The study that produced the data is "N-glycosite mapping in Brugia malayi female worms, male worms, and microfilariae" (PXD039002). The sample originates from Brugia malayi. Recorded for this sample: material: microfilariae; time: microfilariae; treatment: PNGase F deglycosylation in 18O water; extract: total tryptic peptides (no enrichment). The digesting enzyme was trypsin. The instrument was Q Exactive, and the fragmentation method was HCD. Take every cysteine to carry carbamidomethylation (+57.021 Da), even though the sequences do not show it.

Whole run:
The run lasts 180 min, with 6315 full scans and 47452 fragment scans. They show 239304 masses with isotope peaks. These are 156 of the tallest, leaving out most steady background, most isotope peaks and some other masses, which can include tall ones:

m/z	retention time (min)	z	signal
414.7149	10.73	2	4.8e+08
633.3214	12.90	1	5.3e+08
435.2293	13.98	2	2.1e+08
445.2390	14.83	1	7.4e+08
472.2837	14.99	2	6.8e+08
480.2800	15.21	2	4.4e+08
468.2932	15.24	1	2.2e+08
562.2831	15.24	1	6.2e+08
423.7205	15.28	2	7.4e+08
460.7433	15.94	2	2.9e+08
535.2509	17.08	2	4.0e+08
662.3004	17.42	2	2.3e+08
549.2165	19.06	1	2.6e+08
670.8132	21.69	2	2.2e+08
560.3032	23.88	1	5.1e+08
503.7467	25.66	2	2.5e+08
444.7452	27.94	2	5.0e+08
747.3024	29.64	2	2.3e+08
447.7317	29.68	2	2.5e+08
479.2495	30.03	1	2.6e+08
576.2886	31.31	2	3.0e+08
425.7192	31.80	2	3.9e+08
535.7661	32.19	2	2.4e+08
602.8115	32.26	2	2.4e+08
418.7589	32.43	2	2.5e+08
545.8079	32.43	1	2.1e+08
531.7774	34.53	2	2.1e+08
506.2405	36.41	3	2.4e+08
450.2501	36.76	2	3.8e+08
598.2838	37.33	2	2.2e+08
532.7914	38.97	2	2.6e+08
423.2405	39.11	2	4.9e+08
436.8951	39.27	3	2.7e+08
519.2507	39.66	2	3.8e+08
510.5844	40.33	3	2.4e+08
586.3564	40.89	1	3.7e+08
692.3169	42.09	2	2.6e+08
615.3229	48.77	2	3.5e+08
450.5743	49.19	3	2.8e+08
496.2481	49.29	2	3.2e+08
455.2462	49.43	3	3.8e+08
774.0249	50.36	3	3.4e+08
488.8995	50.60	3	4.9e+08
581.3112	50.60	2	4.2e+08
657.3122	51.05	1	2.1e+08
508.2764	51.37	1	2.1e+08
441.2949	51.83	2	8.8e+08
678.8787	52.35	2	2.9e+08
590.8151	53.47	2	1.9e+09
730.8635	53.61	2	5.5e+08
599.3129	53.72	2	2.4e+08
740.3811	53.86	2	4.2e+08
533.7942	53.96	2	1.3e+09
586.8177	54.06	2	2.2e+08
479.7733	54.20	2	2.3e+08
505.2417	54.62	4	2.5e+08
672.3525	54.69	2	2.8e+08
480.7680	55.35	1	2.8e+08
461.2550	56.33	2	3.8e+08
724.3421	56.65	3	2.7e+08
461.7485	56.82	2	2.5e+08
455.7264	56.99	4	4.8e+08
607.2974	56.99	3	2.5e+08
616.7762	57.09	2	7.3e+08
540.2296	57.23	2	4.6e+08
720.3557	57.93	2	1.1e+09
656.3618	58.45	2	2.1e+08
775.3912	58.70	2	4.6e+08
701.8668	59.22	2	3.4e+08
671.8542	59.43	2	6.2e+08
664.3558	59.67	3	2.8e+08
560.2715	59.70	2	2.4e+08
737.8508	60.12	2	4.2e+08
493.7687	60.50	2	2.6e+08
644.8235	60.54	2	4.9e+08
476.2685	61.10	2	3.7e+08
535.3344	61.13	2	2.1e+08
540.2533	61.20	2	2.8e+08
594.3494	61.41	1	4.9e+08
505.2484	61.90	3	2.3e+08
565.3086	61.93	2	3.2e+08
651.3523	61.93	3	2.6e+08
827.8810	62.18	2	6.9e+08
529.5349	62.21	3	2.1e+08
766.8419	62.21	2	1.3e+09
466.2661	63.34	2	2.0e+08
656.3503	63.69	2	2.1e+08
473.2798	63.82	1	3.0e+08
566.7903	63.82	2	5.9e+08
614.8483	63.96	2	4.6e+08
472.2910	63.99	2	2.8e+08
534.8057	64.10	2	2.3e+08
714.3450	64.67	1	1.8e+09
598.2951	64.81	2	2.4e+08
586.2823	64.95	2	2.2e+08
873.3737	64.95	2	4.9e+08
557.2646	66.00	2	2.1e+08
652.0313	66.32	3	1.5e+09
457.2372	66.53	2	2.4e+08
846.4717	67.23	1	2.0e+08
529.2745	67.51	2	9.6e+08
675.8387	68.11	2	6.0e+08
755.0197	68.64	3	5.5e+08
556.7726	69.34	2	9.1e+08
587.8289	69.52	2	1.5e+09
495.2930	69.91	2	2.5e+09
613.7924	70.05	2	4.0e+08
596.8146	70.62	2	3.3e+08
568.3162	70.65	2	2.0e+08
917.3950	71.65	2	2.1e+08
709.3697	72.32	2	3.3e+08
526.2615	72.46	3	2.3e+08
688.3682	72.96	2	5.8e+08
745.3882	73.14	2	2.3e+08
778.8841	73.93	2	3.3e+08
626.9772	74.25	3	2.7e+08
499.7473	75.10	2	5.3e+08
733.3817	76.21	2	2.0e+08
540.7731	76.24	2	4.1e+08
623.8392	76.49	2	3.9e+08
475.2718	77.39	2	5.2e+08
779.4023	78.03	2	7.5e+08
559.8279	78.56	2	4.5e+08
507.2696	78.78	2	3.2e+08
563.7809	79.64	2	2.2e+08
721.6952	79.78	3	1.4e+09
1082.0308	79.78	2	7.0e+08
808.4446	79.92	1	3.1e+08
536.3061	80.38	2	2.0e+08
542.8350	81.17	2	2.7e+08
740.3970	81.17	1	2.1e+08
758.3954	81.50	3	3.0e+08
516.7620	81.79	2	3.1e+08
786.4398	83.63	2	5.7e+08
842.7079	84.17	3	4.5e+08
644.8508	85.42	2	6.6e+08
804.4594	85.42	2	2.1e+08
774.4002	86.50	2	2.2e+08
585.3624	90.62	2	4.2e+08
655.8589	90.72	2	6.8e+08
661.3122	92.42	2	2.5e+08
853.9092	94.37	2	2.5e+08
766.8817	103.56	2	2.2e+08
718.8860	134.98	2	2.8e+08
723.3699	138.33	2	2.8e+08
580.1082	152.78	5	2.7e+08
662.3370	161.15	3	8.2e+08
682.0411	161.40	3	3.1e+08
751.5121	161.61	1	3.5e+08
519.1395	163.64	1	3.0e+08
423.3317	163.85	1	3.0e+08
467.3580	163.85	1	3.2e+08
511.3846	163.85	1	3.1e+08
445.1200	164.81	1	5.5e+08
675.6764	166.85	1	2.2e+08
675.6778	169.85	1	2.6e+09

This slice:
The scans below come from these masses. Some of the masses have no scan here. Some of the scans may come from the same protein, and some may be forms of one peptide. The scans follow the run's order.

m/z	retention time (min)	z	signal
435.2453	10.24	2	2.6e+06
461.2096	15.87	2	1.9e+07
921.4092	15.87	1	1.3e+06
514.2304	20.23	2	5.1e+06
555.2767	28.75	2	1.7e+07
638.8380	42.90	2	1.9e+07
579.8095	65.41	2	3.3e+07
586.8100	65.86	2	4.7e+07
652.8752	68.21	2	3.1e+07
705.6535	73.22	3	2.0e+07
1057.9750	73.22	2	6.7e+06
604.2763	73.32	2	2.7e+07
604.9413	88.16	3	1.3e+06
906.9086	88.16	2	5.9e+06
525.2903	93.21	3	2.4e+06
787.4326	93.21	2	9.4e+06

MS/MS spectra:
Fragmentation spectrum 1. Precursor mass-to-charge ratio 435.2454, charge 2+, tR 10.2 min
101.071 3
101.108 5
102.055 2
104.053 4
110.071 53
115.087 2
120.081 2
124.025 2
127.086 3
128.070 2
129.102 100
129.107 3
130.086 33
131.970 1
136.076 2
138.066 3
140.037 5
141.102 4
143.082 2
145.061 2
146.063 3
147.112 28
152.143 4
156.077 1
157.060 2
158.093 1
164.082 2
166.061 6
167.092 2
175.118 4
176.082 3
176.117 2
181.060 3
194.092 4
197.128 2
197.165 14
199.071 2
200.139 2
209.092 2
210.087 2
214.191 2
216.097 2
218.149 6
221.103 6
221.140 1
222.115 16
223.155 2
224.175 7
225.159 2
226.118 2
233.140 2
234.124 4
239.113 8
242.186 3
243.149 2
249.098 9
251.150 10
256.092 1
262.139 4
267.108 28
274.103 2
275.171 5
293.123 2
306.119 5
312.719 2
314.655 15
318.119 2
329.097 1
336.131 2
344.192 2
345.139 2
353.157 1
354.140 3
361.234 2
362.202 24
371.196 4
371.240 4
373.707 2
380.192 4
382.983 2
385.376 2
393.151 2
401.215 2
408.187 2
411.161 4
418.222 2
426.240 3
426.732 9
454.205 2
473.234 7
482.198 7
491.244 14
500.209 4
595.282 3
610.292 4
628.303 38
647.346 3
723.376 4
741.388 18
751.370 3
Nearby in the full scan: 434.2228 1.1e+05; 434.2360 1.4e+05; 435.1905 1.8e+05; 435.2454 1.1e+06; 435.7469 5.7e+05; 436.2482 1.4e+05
ID: KIHESGAK
How sure: 0.99
Identified fragments: 101.108 (a1), 102.055 (immonium E), 110.071 (immonium H), 129.102 (y1-H2O), 130.086 (y1-NH3), 145.061 (SG internal), 147.112 (y1), 200.139 (y2-H2O), 214.191 (a2), 216.097 (SGA internal), 218.149 (y2), 223.155 (IH-CO internal), 224.175 (b2-H2O), 225.159 (b2-NH3), 239.113 (HE-CO internal), 242.186 (b2), 249.098 (HE-H2O internal), 251.150 (IH internal), 256.092 (ESG-H2O internal), 267.108 (HE internal), 274.103 (ESG internal), 275.171 (y3), 314.655 (y6++), 336.131 (HES-H2O internal), 344.192 (y4-H2O), 345.139 (ESGA internal), 354.140 (HES internal), 361.234 (b3-H2O), 362.202 (y4), 371.196 (y7++), 380.192 (IHE internal), 411.161 (HESG internal), 426.240 (prec-H2O++), 426.732 (prec-NH3++), 473.234 (y5-H2O), 491.244 (y5), 610.292 (y6-H2O), 628.303 (y6), 723.376 (b7), 741.388 (y7)

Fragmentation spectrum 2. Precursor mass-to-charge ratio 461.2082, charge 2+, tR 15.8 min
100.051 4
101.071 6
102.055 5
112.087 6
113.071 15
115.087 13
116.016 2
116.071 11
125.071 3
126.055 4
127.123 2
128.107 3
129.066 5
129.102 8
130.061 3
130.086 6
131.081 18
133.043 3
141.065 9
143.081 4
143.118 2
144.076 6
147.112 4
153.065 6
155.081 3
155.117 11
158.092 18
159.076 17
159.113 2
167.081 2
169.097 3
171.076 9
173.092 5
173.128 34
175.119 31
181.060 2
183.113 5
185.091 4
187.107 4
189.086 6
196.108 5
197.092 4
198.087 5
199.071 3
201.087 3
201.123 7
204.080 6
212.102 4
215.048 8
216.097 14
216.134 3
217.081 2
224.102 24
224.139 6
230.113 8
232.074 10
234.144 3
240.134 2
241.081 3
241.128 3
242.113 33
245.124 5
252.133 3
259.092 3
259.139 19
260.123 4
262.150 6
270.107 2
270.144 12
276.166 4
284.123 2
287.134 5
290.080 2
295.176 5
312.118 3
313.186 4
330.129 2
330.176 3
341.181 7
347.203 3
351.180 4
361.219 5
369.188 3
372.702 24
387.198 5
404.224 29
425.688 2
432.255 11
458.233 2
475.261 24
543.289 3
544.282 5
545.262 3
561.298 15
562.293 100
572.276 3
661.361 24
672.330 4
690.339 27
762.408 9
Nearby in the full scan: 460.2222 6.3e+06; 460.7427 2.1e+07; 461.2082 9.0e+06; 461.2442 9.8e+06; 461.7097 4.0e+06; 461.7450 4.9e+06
ID: ACEEAVSR
How sure: 0.99
Identified fragments: 102.055 (immonium E), 112.087 (immonium R-NH3), 133.043 (immonium C(cam)), 158.092 (y1-NH3), 175.119 (y1), 204.080 (a2), 232.074 (b2), 245.124 (y2-NH3), 262.150 (y2), 361.219 (y3), 425.688 (y7++), 432.255 (y4), 543.289 (y5-H2O), 561.298 (y5), 672.330 (y6-H2O), 690.339 (y6)
Apparently also in the isolation window: ASTVSAGATR/2 at m/z 460.74, with 159.076 (b2), 260.123 (b3), 276.166 (y2), 347.203 (y3), 404.224 (y4), 475.261 (y5), 562.293 (y6), 661.361 (y7), 762.408 (y8)

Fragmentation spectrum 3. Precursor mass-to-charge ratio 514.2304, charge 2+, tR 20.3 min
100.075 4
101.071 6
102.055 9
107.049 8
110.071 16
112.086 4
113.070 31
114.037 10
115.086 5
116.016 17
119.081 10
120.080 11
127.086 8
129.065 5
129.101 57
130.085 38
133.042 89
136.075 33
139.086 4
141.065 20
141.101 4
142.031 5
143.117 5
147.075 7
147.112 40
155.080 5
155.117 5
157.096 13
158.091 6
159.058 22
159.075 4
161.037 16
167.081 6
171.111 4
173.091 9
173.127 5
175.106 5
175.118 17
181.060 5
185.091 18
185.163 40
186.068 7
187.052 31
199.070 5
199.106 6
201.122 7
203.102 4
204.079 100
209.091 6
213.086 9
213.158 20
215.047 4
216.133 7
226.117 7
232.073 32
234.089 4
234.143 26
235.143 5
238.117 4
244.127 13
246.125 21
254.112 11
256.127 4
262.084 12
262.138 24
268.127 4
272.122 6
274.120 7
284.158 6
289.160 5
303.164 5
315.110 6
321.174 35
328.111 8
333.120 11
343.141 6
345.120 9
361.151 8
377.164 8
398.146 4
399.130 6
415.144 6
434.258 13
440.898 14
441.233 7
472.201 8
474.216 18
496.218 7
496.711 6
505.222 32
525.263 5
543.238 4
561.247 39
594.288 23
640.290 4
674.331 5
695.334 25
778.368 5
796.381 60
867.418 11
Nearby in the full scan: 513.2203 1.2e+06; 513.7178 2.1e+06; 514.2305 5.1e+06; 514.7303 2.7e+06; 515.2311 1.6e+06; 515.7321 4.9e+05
ID: CATTCLSSK
How sure: 0.99
Identified fragments: 129.101 (y1-H2O), 130.085 (y1-NH3), 133.042 (a1), 147.112 (y1), 204.079 (a2), 216.133 (y2-H2O), 232.073 (b2), 234.143 (y2), 303.164 (y3-H2O), 315.110 (b3-H2O), 321.174 (y3), 333.120 (b3), 343.141 (CLS-H2O internal), 361.151 (CLS internal), 434.258 (y4), 505.222 (prec-H2O++), 594.288 (y5), 695.334 (y6), 778.368 (y7-H2O), 796.381 (y7), 867.418 (y8)

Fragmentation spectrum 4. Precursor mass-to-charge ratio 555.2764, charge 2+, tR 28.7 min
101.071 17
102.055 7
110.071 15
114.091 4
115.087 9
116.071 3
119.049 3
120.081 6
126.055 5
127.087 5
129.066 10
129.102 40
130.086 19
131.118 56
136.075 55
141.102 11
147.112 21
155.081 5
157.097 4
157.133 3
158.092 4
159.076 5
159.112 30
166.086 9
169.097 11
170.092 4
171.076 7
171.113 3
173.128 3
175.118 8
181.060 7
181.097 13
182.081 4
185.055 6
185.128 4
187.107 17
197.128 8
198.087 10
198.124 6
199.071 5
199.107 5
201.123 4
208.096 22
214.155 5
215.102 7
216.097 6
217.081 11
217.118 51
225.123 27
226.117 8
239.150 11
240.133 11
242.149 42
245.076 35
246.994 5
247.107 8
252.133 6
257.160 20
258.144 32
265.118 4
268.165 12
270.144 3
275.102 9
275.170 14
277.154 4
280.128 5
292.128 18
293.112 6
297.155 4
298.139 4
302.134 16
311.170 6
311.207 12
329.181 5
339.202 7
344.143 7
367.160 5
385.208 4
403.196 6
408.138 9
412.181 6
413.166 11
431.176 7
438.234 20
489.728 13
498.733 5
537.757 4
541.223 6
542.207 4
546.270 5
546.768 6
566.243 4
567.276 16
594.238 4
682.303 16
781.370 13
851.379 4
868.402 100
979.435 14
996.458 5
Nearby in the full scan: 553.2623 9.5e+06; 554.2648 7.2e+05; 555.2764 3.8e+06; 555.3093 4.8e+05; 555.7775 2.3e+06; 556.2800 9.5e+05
ID: IQSVDEYQK
How sure: 0.99
Identified fragments: 101.071 (immonium Q), 102.055 (immonium E), 129.102 (y1-H2O), 130.086 (y1-NH3), 136.075 (immonium Y), 147.112 (y1), 214.155 (a2), 225.123 (b2-NH3), 242.149 (b2), 257.160 (y2-H2O), 258.144 (y2-NH3), 275.170 (y2), 302.134 (SVD internal), 311.170 (b3-H2O), 329.181 (b3), 344.143 (VDE internal), 408.138 (DEY internal), 431.176 (SVDE internal), 438.234 (y3), 489.728 (y8-H2O++), 498.733 (y8++), 546.270 (prec-H2O++), 546.768 (prec-H2O++ isotope), 567.276 (y4), 682.303 (y5), 781.370 (y6), 851.379 (y7-NH3), 868.402 (y7), 979.435 (y8-NH3), 996.458 (y8)

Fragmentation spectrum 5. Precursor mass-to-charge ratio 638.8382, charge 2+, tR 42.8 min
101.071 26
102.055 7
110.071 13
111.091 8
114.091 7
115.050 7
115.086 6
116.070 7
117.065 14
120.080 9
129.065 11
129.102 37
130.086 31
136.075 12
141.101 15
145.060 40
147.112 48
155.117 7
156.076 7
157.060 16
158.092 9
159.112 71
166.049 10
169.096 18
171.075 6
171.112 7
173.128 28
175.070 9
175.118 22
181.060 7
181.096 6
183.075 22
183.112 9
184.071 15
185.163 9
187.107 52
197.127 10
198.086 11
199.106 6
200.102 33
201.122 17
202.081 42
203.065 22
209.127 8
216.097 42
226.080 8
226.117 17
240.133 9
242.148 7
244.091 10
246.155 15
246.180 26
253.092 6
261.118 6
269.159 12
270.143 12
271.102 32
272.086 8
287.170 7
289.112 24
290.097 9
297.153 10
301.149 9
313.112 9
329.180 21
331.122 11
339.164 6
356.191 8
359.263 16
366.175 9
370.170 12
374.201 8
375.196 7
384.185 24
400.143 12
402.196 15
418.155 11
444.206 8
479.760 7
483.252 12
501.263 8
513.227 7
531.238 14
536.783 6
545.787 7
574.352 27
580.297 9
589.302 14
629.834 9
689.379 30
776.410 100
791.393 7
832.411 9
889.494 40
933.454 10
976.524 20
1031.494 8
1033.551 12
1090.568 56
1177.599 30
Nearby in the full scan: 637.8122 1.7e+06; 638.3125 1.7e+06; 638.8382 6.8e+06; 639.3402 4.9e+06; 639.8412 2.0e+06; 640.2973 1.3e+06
ID: VSGGSLSDSQLVK
How sure: 0.99
Identified fragments: 101.071 (immonium Q), 115.050 (GG internal), 117.065 (SG-CO internal), 129.102 (y1-H2O), 130.086 (y1-NH3), 145.060 (SG internal), 147.112 (y1), 159.112 (a2), 169.096 (b2-H2O), 173.128 (SL-CO internal), 175.070 (SD-CO internal), 183.112 (SL-H2O internal), 184.071 (SGG-H2O internal), 187.107 (b2), 198.086 (SQ-H2O internal), 201.122 (SL internal), 202.081 (SGG internal), 203.065 (SD internal), 216.097 (SQ internal), 226.117 (b3-H2O), 242.148 (QL internal), 246.180 (y2), 272.086 (SDS-H2O internal), 289.112 (SGGS internal), 290.097 (SDS internal), 301.149 (b4), 313.112 (DSQ-H2O internal), 329.180 (SQL internal), 331.122 (DSQ internal), 359.263 (y3), 370.170 (b5-H2O), 418.155 (SDSQ internal), 444.206 (DSQL internal), 479.760 (y9-H2O++), 483.252 (b6-H2O), 501.263 (b6), 536.783 (y11-H2O++), 545.787 (y11++), 574.352 (y5), 580.297 (y12-H2O++), 589.302 (y12++), 629.834 (prec-H2O++), 689.379 (y6), 776.410 (y7), 889.494 (y8), 976.524 (y9), 1031.494 (b11), 1033.551 (y10), 1090.568 (y11), 1177.599 (y12)

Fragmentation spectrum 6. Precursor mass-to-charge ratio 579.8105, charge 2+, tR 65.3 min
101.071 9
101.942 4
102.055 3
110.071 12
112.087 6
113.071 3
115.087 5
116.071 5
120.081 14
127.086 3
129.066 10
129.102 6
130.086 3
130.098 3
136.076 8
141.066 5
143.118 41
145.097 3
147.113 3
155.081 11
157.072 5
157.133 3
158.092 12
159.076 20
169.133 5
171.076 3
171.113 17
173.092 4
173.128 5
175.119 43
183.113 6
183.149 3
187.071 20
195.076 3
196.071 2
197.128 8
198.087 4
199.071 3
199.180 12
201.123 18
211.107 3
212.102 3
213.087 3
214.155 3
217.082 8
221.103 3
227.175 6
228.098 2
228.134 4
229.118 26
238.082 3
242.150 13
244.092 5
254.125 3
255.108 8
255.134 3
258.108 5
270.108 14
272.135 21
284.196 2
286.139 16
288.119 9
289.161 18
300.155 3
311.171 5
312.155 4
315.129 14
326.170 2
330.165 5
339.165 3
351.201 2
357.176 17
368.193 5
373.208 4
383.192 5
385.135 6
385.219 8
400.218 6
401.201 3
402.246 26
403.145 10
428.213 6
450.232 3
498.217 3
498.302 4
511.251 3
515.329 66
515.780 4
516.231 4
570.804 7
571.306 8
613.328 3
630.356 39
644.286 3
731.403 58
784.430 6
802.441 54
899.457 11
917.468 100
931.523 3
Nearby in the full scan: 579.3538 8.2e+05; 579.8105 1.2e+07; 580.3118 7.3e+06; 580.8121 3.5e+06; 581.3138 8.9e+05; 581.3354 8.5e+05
ID: AGIDATDILNR
How sure: 0.99
Identified fragments: 101.071 (a2), 112.087 (immonium R-NH3), 129.066 (b2), 143.118 (GI-CO internal), 145.097 (AT-CO internal), 155.081 (AT-H2O internal), 158.092 (y1-NH3), 159.076 (DA-CO internal), 171.113 (GI internal), 173.092 (AT internal), 175.119 (y1), 187.071 (DA internal), 199.071 (TD-H2O internal), 199.180 (IL-CO internal), 201.123 (ID-CO internal), 214.155 (a3), 217.082 (TD internal), 227.175 (IL internal), 228.134 (LN internal), 229.118 (ID internal), 242.150 (b3), 270.108 (DAT-H2O internal), 272.135 (y2-NH3), 286.139 (GID internal), 288.119 (DAT internal), 289.161 (y2), 300.155 (IDA internal), 312.155 (TDI-H2O internal), 330.165 (TDI internal), 339.165 (b4-H2O), 357.176 (b4), 385.219 (y3-NH3), 400.218 (a5), 401.201 (IDAT internal), 402.246 (y3), 403.145 (DATD internal), 428.213 (b5), 450.232 (y8-H2O++), 498.302 (y4-NH3), 511.251 (b6-H2O), 515.329 (y4), 515.780 (y9++), 570.804 (prec-H2O++), 571.306 (prec-H2O++ isotope), 613.328 (y5-NH3), 630.356 (y5), 644.286 (b7), 731.403 (y6), 784.430 (y7-H2O), 802.441 (y7), 899.457 (y8-H2O), 917.468 (y8)

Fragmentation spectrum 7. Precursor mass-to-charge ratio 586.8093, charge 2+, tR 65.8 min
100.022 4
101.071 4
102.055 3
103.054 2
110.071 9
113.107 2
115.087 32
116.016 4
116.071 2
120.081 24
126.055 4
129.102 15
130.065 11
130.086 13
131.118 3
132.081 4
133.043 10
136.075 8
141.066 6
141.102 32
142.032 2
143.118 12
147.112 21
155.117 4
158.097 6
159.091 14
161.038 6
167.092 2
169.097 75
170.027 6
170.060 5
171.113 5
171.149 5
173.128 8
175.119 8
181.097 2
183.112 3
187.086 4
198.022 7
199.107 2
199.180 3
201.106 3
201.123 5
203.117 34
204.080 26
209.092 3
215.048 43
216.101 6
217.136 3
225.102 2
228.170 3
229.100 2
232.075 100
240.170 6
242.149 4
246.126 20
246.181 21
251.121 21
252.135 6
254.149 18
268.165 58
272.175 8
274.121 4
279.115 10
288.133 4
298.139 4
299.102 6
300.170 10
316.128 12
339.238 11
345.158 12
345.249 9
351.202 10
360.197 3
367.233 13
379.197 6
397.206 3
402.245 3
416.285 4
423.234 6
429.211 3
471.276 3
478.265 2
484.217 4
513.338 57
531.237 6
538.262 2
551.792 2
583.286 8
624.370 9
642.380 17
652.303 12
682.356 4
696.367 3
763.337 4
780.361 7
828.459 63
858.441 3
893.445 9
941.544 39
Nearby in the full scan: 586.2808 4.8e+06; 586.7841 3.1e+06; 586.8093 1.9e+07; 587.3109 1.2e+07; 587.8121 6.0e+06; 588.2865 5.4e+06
ID: ACIWEPAVVK
How sure: 0.99
Identified fragments: 102.055 (immonium E), 129.102 (y1-H2O), 130.086 (y1-NH3), 133.043 (immonium C(cam)), 147.112 (y1), 159.091 (immonium W), 204.080 (a2), 228.170 (y2-H2O), 232.075 (b2), 246.181 (y2), 268.165 (PAV internal), 298.139 (EPA internal), 345.158 (b3), 345.249 (y3), 367.233 (PAVV internal), 397.206 (EPAV internal), 416.285 (y4), 429.211 (IWE internal), 471.276 (y8++), 484.217 (WEPA internal), 513.338 (y5), 531.237 (b4), 624.370 (y6-H2O), 642.380 (y6), 828.459 (y7), 941.544 (y8)

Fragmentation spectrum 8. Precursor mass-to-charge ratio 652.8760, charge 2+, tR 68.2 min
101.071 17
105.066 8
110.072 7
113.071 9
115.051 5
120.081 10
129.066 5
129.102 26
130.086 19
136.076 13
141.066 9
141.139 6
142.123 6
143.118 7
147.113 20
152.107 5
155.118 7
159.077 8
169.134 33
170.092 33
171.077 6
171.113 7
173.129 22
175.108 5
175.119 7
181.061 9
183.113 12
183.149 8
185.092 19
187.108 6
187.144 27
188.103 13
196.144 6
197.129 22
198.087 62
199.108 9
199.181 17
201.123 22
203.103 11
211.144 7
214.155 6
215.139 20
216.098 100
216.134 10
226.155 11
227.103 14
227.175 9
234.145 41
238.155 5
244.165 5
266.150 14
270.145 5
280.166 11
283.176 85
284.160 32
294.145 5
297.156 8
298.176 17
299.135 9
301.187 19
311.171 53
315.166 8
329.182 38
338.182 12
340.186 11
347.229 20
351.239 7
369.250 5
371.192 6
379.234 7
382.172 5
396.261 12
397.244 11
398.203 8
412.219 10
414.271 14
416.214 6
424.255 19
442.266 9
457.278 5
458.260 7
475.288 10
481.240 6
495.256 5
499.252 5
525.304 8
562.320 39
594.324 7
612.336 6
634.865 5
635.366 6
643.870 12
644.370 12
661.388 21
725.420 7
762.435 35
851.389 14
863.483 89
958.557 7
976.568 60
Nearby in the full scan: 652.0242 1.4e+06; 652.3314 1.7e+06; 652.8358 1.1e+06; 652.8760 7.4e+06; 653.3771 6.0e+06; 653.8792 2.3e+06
ID: GGTILTTVSQISK
How sure: 0.99
Identified fragments: 101.071 (immonium Q), 115.051 (b2), 129.102 (y1-H2O), 130.086 (y1-NH3), 141.066 (GT-H2O internal), 147.113 (y1), 159.077 (GT internal), 173.129 (TV-CO internal), 175.108 (TT-CO internal), 183.113 (TV-H2O internal), 185.092 (TT-H2O internal), 187.108 (VS internal), 187.144 (TI-CO internal), 188.103 (a3), 197.129 (TI-H2O internal), 198.087 (b3-H2O), 199.181 (IL-CO internal), 201.123 (TV internal), 203.103 (TT internal), 215.139 (TI internal), 216.098 (b3), 216.134 (y2-H2O), 227.175 (IL internal), 234.145 (y2), 297.156 (VSQ-H2O internal), 301.187 (a4), 311.171 (b4-H2O), 315.166 (VSQ internal), 329.182 (b4), 347.229 (y3), 414.271 (a5), 416.214 (TVSQ internal), 424.255 (b5-H2O), 442.266 (b5), 457.278 (y4-H2O), 458.260 (y4-NH3), 475.288 (y4), 525.304 (b6-H2O), 562.320 (y5), 643.870 (prec-H2O++), 644.370 (prec-H2O++ isotope), 661.388 (y6), 725.420 (b8-H2O), 762.435 (y7), 863.483 (y8), 958.557 (y9-H2O), 976.568 (y9)

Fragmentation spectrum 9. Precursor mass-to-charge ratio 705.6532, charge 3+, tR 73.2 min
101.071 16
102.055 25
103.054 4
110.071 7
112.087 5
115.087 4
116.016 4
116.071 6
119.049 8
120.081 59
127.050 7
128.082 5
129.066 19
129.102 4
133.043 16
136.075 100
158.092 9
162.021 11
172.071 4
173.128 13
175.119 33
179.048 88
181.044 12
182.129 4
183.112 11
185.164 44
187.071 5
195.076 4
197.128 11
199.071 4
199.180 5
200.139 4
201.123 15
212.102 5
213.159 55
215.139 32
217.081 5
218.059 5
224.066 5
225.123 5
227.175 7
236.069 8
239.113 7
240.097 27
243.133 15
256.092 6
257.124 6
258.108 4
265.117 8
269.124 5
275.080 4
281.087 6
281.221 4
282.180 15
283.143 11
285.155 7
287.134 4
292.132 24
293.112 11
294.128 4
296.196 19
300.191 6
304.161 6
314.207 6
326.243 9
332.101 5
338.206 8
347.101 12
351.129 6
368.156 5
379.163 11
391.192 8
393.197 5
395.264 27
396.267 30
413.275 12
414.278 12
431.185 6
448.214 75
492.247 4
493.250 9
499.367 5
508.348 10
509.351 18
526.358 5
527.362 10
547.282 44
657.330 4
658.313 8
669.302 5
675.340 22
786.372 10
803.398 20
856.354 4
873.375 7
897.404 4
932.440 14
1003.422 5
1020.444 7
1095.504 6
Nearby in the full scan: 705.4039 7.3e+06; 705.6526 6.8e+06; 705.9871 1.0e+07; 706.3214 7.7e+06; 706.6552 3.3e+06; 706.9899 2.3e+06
ID: ELLGNCGEFYEQQVGSER
How sure: 0.99
Identified fragments: 101.071 (immonium Q), 102.055 (a1), 112.087 (immonium R-NH3), 120.081 (immonium F), 133.043 (immonium C(cam)), 136.075 (immonium Y), 158.092 (y1-NH3), 172.071 (GN internal), 175.119 (y1), 187.071 (GE internal), 199.071 (SE-H2O internal), 199.180 (LL-CO internal), 215.139 (a2), 217.081 (SE internal), 218.059 (CG internal), 225.123 (b2-H2O), 227.175 (LL internal), 240.097 (EQ-H2O internal), 243.133 (b2), 257.124 (QQ internal), 258.108 (EQ internal), 265.117 (YE-CO internal), 275.080 (NC internal), 285.155 (LGN internal), 287.134 (y2-NH3), 293.112 (YE internal), 304.161 (y2), 332.101 (GNC internal), 338.206 (b3-H2O), 347.101 (CGE internal), 391.192 (y3), 393.197 (y7-H2O++), 431.185 (y4-NH3), 448.214 (y4), 547.282 (y5), 657.330 (y6-H2O), 658.313 (y6-NH3), 669.302 (b6-H2O), 675.340 (y6), 786.372 (y7-NH3), 803.398 (y7), 856.354 (b8-NH3), 873.375 (b8), 932.440 (y8), 1003.422 (b9-NH3), 1020.444 (b9), 1095.504 (y9)

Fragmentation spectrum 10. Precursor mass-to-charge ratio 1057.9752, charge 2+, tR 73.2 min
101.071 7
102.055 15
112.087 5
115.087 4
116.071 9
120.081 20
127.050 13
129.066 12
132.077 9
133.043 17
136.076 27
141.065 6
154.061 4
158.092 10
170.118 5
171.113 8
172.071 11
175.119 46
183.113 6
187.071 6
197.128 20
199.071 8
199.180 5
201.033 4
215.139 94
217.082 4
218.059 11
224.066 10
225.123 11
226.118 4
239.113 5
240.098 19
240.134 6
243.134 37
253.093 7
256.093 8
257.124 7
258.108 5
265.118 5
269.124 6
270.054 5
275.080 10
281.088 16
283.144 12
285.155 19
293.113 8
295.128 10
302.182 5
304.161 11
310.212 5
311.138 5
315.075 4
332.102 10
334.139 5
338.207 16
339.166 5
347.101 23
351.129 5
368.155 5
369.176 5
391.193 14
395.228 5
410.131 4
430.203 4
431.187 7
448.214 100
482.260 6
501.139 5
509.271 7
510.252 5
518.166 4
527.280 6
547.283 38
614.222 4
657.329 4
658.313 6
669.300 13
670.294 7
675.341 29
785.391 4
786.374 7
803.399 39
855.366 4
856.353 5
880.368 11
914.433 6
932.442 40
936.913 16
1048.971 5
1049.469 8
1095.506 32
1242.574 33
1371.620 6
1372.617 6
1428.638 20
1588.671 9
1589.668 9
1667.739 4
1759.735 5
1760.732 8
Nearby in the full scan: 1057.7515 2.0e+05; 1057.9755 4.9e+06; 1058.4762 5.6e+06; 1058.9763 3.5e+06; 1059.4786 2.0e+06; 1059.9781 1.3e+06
The same neutral mass as scan 9, at another charge and at about the same time. The peaks in common include scan 9's y2, y3, y4, y5, y6, y7, y8 and y9.
ID: ELLGNCGEFYEQQVGSER
How sure: 0.99
Identified fragments: 101.071 (immonium Q), 102.055 (a1), 112.087 (immonium R-NH3), 120.081 (immonium F), 133.043 (immonium C(cam)), 136.076 (immonium Y), 158.092 (y1-NH3), 171.113 (LG internal), 172.071 (GN internal), 175.119 (y1), 187.071 (GE internal), 199.071 (SE-H2O internal), 215.139 (a2), 217.082 (SE internal), 218.059 (CG internal), 225.123 (b2-H2O), 240.098 (EQ-H2O internal), 243.134 (b2), 257.124 (QQ internal), 258.108 (EQ internal), 265.118 (YE-CO internal), 275.080 (NC internal), 283.144 (FY-CO internal), 285.155 (LGN internal), 293.113 (YE internal), 304.161 (y2), 311.138 (FY internal), 332.102 (GNC internal), 334.139 (GEF internal), 338.207 (b3-H2O), 347.101 (CGE internal), 391.193 (y3), 395.228 (b4-H2O), 430.203 (y4-H2O), 431.187 (y4-NH3), 448.214 (y4), 509.271 (b5-H2O), 510.252 (b5-NH3), 527.280 (b5), 547.283 (y5), 657.329 (y6-H2O), 658.313 (y6-NH3), 669.300 (b6-H2O), 675.341 (y6), 785.391 (y7-H2O), 786.374 (y7-NH3), 803.399 (y7), 855.366 (b8-H2O), 856.353 (b8-NH3), 880.368 (y15++), 914.433 (y8-H2O), 932.442 (y8), 936.913 (y16++), 1048.971 (prec-H2O++), 1049.469 (prec-NH3++), 1095.506 (y9), 1242.574 (y10), 1371.620 (y11), 1372.617 (y11 isotope), 1428.638 (y12), 1588.671 (y13), 1589.668 (y13 isotope), 1667.739 (b14), 1759.735 (y15), 1760.732 (y15 isotope)

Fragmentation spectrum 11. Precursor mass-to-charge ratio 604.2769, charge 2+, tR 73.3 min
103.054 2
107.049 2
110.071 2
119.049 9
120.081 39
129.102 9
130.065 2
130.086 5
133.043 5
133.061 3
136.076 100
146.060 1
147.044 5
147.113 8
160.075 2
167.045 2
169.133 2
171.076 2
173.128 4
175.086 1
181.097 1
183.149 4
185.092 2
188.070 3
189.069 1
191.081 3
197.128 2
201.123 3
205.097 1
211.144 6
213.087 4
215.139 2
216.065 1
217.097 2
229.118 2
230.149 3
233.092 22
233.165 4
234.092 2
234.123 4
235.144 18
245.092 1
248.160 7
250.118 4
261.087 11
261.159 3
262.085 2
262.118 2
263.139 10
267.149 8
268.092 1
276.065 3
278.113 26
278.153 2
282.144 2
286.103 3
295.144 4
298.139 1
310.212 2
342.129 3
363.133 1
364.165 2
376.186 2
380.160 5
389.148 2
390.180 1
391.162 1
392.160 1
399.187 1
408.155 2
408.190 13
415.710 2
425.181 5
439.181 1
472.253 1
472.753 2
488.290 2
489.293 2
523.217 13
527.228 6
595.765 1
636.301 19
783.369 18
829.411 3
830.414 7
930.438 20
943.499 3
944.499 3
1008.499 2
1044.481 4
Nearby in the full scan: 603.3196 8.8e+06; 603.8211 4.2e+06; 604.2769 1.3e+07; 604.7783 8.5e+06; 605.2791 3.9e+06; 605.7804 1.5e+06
ID: YNFFLDCTK
How sure: 0.99
Identified fragments: 120.081 (immonium F), 129.102 (y1-H2O), 130.086 (y1-NH3), 133.043 (immonium C(cam)), 136.076 (immonium Y), 147.113 (y1), 201.123 (LD-CO internal), 229.118 (LD internal), 230.149 (y2-H2O), 233.165 (FL-CO internal), 234.092 (CT-CO internal), 234.123 (NF-CO internal), 248.160 (y2), 250.118 (a2), 261.087 (b2-NH3), 261.159 (FL internal), 262.085 (CT internal), 262.118 (NF internal), 267.149 (FF-CO internal), 276.065 (DC internal), 278.113 (b2), 295.144 (FF internal), 376.186 (FLD internal), 389.148 (LDC internal), 390.180 (y3-H2O), 391.162 (y3-NH3), 408.155 (b3-NH3), 408.190 (y3), 425.181 (b3), 523.217 (y4), 595.765 (prec-NH3++), 636.301 (y5), 783.369 (y6), 930.438 (y7), 1044.481 (y8)

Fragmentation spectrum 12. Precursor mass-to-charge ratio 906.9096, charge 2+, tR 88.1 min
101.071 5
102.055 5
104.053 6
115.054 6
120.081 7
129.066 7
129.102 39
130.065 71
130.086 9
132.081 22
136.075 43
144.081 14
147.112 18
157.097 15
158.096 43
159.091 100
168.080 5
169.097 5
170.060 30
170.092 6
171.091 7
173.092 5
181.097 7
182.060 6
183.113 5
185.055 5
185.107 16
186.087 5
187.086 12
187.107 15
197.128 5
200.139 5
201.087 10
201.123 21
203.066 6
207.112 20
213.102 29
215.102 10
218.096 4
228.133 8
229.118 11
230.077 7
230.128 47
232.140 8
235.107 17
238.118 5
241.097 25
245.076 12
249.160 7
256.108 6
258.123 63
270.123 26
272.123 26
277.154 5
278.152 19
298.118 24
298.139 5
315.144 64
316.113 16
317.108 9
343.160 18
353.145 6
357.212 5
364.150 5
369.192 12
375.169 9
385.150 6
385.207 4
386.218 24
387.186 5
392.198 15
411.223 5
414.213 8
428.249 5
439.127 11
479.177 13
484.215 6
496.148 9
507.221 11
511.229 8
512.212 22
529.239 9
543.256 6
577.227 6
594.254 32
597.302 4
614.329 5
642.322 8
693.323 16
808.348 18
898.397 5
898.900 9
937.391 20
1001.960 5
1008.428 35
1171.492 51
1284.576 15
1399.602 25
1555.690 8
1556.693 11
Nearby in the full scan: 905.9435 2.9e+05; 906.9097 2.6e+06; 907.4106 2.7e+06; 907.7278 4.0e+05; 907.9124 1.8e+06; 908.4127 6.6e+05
ID: WAGVDIYAEDVSDNMK
How sure: 0.99
Identified fragments: 101.071 (AG-CO internal), 102.055 (immonium E), 104.053 (immonium M), 129.066 (AG internal), 129.102 (y1-H2O), 130.086 (y1-NH3), 136.075 (immonium Y), 147.112 (y1), 157.097 (GV internal), 159.091 (immonium W), 169.097 (VS-H2O internal), 173.092 (AE-CO internal), 185.055 (SD-H2O internal), 187.107 (VS internal), 201.087 (AE internal), 201.123 (DI-CO internal), 203.066 (SD internal), 207.112 (YA-CO internal), 215.102 (VD internal), 228.133 (AGV internal), 229.118 (DI internal), 230.077 (DN internal), 230.128 (a2), 235.107 (YA internal), 245.076 (ED internal), 249.160 (IY-CO internal), 258.123 (b2), 272.123 (GVD internal), 277.154 (IY internal), 278.152 (y2), 315.144 (b3), 316.113 (AED internal), 317.108 (SDN internal), 343.160 (AGVD internal), 364.150 (YAE internal), 375.169 (y3-NH3), 385.207 (GVDI internal), 386.218 (a4), 392.198 (y3), 414.213 (b4), 479.177 (YAED internal), 507.221 (y4), 511.229 (b5-H2O), 529.239 (b5), 577.227 (y5-NH3), 594.254 (y5), 614.329 (a6), 642.322 (b6), 693.323 (y6), 808.348 (y7), 898.397 (prec-NH3++), 898.900 (prec-NH3++ isotope), 937.391 (y8), 1008.428 (y9), 1171.492 (y10), 1284.576 (y11), 1399.602 (y12), 1555.690 (y14), 1556.693 (y14 isotope)

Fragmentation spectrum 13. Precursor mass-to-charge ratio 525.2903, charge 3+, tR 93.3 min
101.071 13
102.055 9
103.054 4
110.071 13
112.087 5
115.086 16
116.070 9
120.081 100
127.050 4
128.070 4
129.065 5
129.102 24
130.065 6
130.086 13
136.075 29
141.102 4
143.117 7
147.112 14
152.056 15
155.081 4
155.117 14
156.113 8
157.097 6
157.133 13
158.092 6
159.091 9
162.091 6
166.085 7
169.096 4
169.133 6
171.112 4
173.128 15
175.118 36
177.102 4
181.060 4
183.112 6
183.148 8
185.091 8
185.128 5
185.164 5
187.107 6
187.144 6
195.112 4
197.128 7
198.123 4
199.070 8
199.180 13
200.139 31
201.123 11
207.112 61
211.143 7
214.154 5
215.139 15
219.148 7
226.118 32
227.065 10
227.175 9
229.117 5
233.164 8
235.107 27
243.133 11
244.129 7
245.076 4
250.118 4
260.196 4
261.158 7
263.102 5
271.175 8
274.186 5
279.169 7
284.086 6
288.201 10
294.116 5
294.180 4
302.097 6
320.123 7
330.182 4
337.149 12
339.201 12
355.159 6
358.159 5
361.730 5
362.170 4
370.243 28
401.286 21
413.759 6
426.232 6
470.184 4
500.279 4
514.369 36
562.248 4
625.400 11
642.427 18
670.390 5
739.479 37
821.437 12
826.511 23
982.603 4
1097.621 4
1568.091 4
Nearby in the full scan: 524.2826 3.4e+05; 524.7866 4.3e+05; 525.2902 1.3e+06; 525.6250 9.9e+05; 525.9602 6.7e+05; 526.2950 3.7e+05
ID: SFIEDGVSPQLIIR
How sure: 0.99
Identified fragments: 101.071 (immonium Q), 102.055 (immonium E), 112.087 (immonium R-NH3), 120.081 (immonium F), 129.102 (GV-CO internal), 157.097 (GV internal), 158.092 (y1-NH3), 169.096 (VS-H2O internal), 175.118 (y1), 185.091 (SP internal), 187.107 (VS internal), 198.123 (PQ-CO internal), 199.180 (LI-CO internal), 207.112 (a2), 215.139 (IE-CO internal), 226.118 (PQ internal), 227.065 (ED-H2O internal), 227.175 (LI internal), 233.164 (FI-CO internal), 235.107 (b2), 243.133 (IE internal), 244.129 (GVS internal), 245.076 (ED internal), 261.158 (FI internal), 271.175 (y2-NH3), 284.086 (EDG-H2O internal), 288.201 (y2), 302.097 (EDG internal), 330.182 (b3-H2O), 339.201 (PQL internal), 358.159 (IED internal), 361.730 (y6-NH3++), 370.243 (y6++), 401.286 (y3), 413.759 (y7++), 426.232 (SPQL internal), 514.369 (y4), 625.400 (y5-NH3), 642.427 (y5), 739.479 (y6), 826.511 (y7), 982.603 (y9), 1097.621 (y10)

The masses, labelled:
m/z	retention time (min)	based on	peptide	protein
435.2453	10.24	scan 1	KIHESGAK	T-complex protein 1 subunit eta (A0A8L7SQF4)
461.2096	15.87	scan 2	ACEEAVSR	T-complex protein 1 subunit eta (A0A8L7SQF4)
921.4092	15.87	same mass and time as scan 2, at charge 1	ACEEAVSR	T-complex protein 1 subunit eta (A0A8L7SQF4)
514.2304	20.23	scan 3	CATTCLSSK	T-complex protein 1 subunit eta (A0A8L7SQF4)
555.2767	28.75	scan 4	IQSVDEYQK	T-complex protein 1 subunit eta (A0A8L7SQF4)
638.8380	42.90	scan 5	VSGGSLSDSQLVK	T-complex protein 1 subunit eta (A0A8L7SQF4)
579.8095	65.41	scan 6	AGIDATDILNR	T-complex protein 1 subunit eta (A0A8L7SQF4)
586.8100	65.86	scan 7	ACIWEPAVVK	T-complex protein 1 subunit eta (A0A8L7SQF4)
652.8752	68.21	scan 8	GGTILTTVSQISK	T-complex protein 1 subunit eta (A0A8L7SQF4)
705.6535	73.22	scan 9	ELLGNCGEFYEQQVGSER	T-complex protein 1 subunit eta (A0A8L7SQF4)
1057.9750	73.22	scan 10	ELLGNCGEFYEQQVGSER	T-complex protein 1 subunit eta (A0A8L7SQF4)
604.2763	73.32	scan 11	YNFFLDCTK	T-complex protein 1 subunit eta (A0A8L7SQF4)
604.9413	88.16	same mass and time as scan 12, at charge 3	WAGVDIYAEDVSDNMK	T-complex protein 1 subunit eta (A0A8L7SQF4)
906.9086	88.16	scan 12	WAGVDIYAEDVSDNMK	T-complex protein 1 subunit eta (A0A8L7SQF4)
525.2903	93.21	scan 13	SFIEDGVSPQLIIR	T-complex protein 1 subunit eta (A0A8L7SQF4)
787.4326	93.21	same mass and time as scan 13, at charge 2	SFIEDGVSPQLIIR	T-complex protein 1 subunit eta (A0A8L7SQF4)

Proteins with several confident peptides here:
- Scans 1, 2, 3, 4, 5, 6, 7, 8, 9, 10, 11, 12 and 13: 12 peptides of T-complex protein 1 subunit eta (Bm1_22985, A0A8L7SQF4). These scans cover residues 110-123, 128-135, 156-164, 198-210, 255-263, 278-285, 325-364, 451-461 and 472-497 of its 532 residues.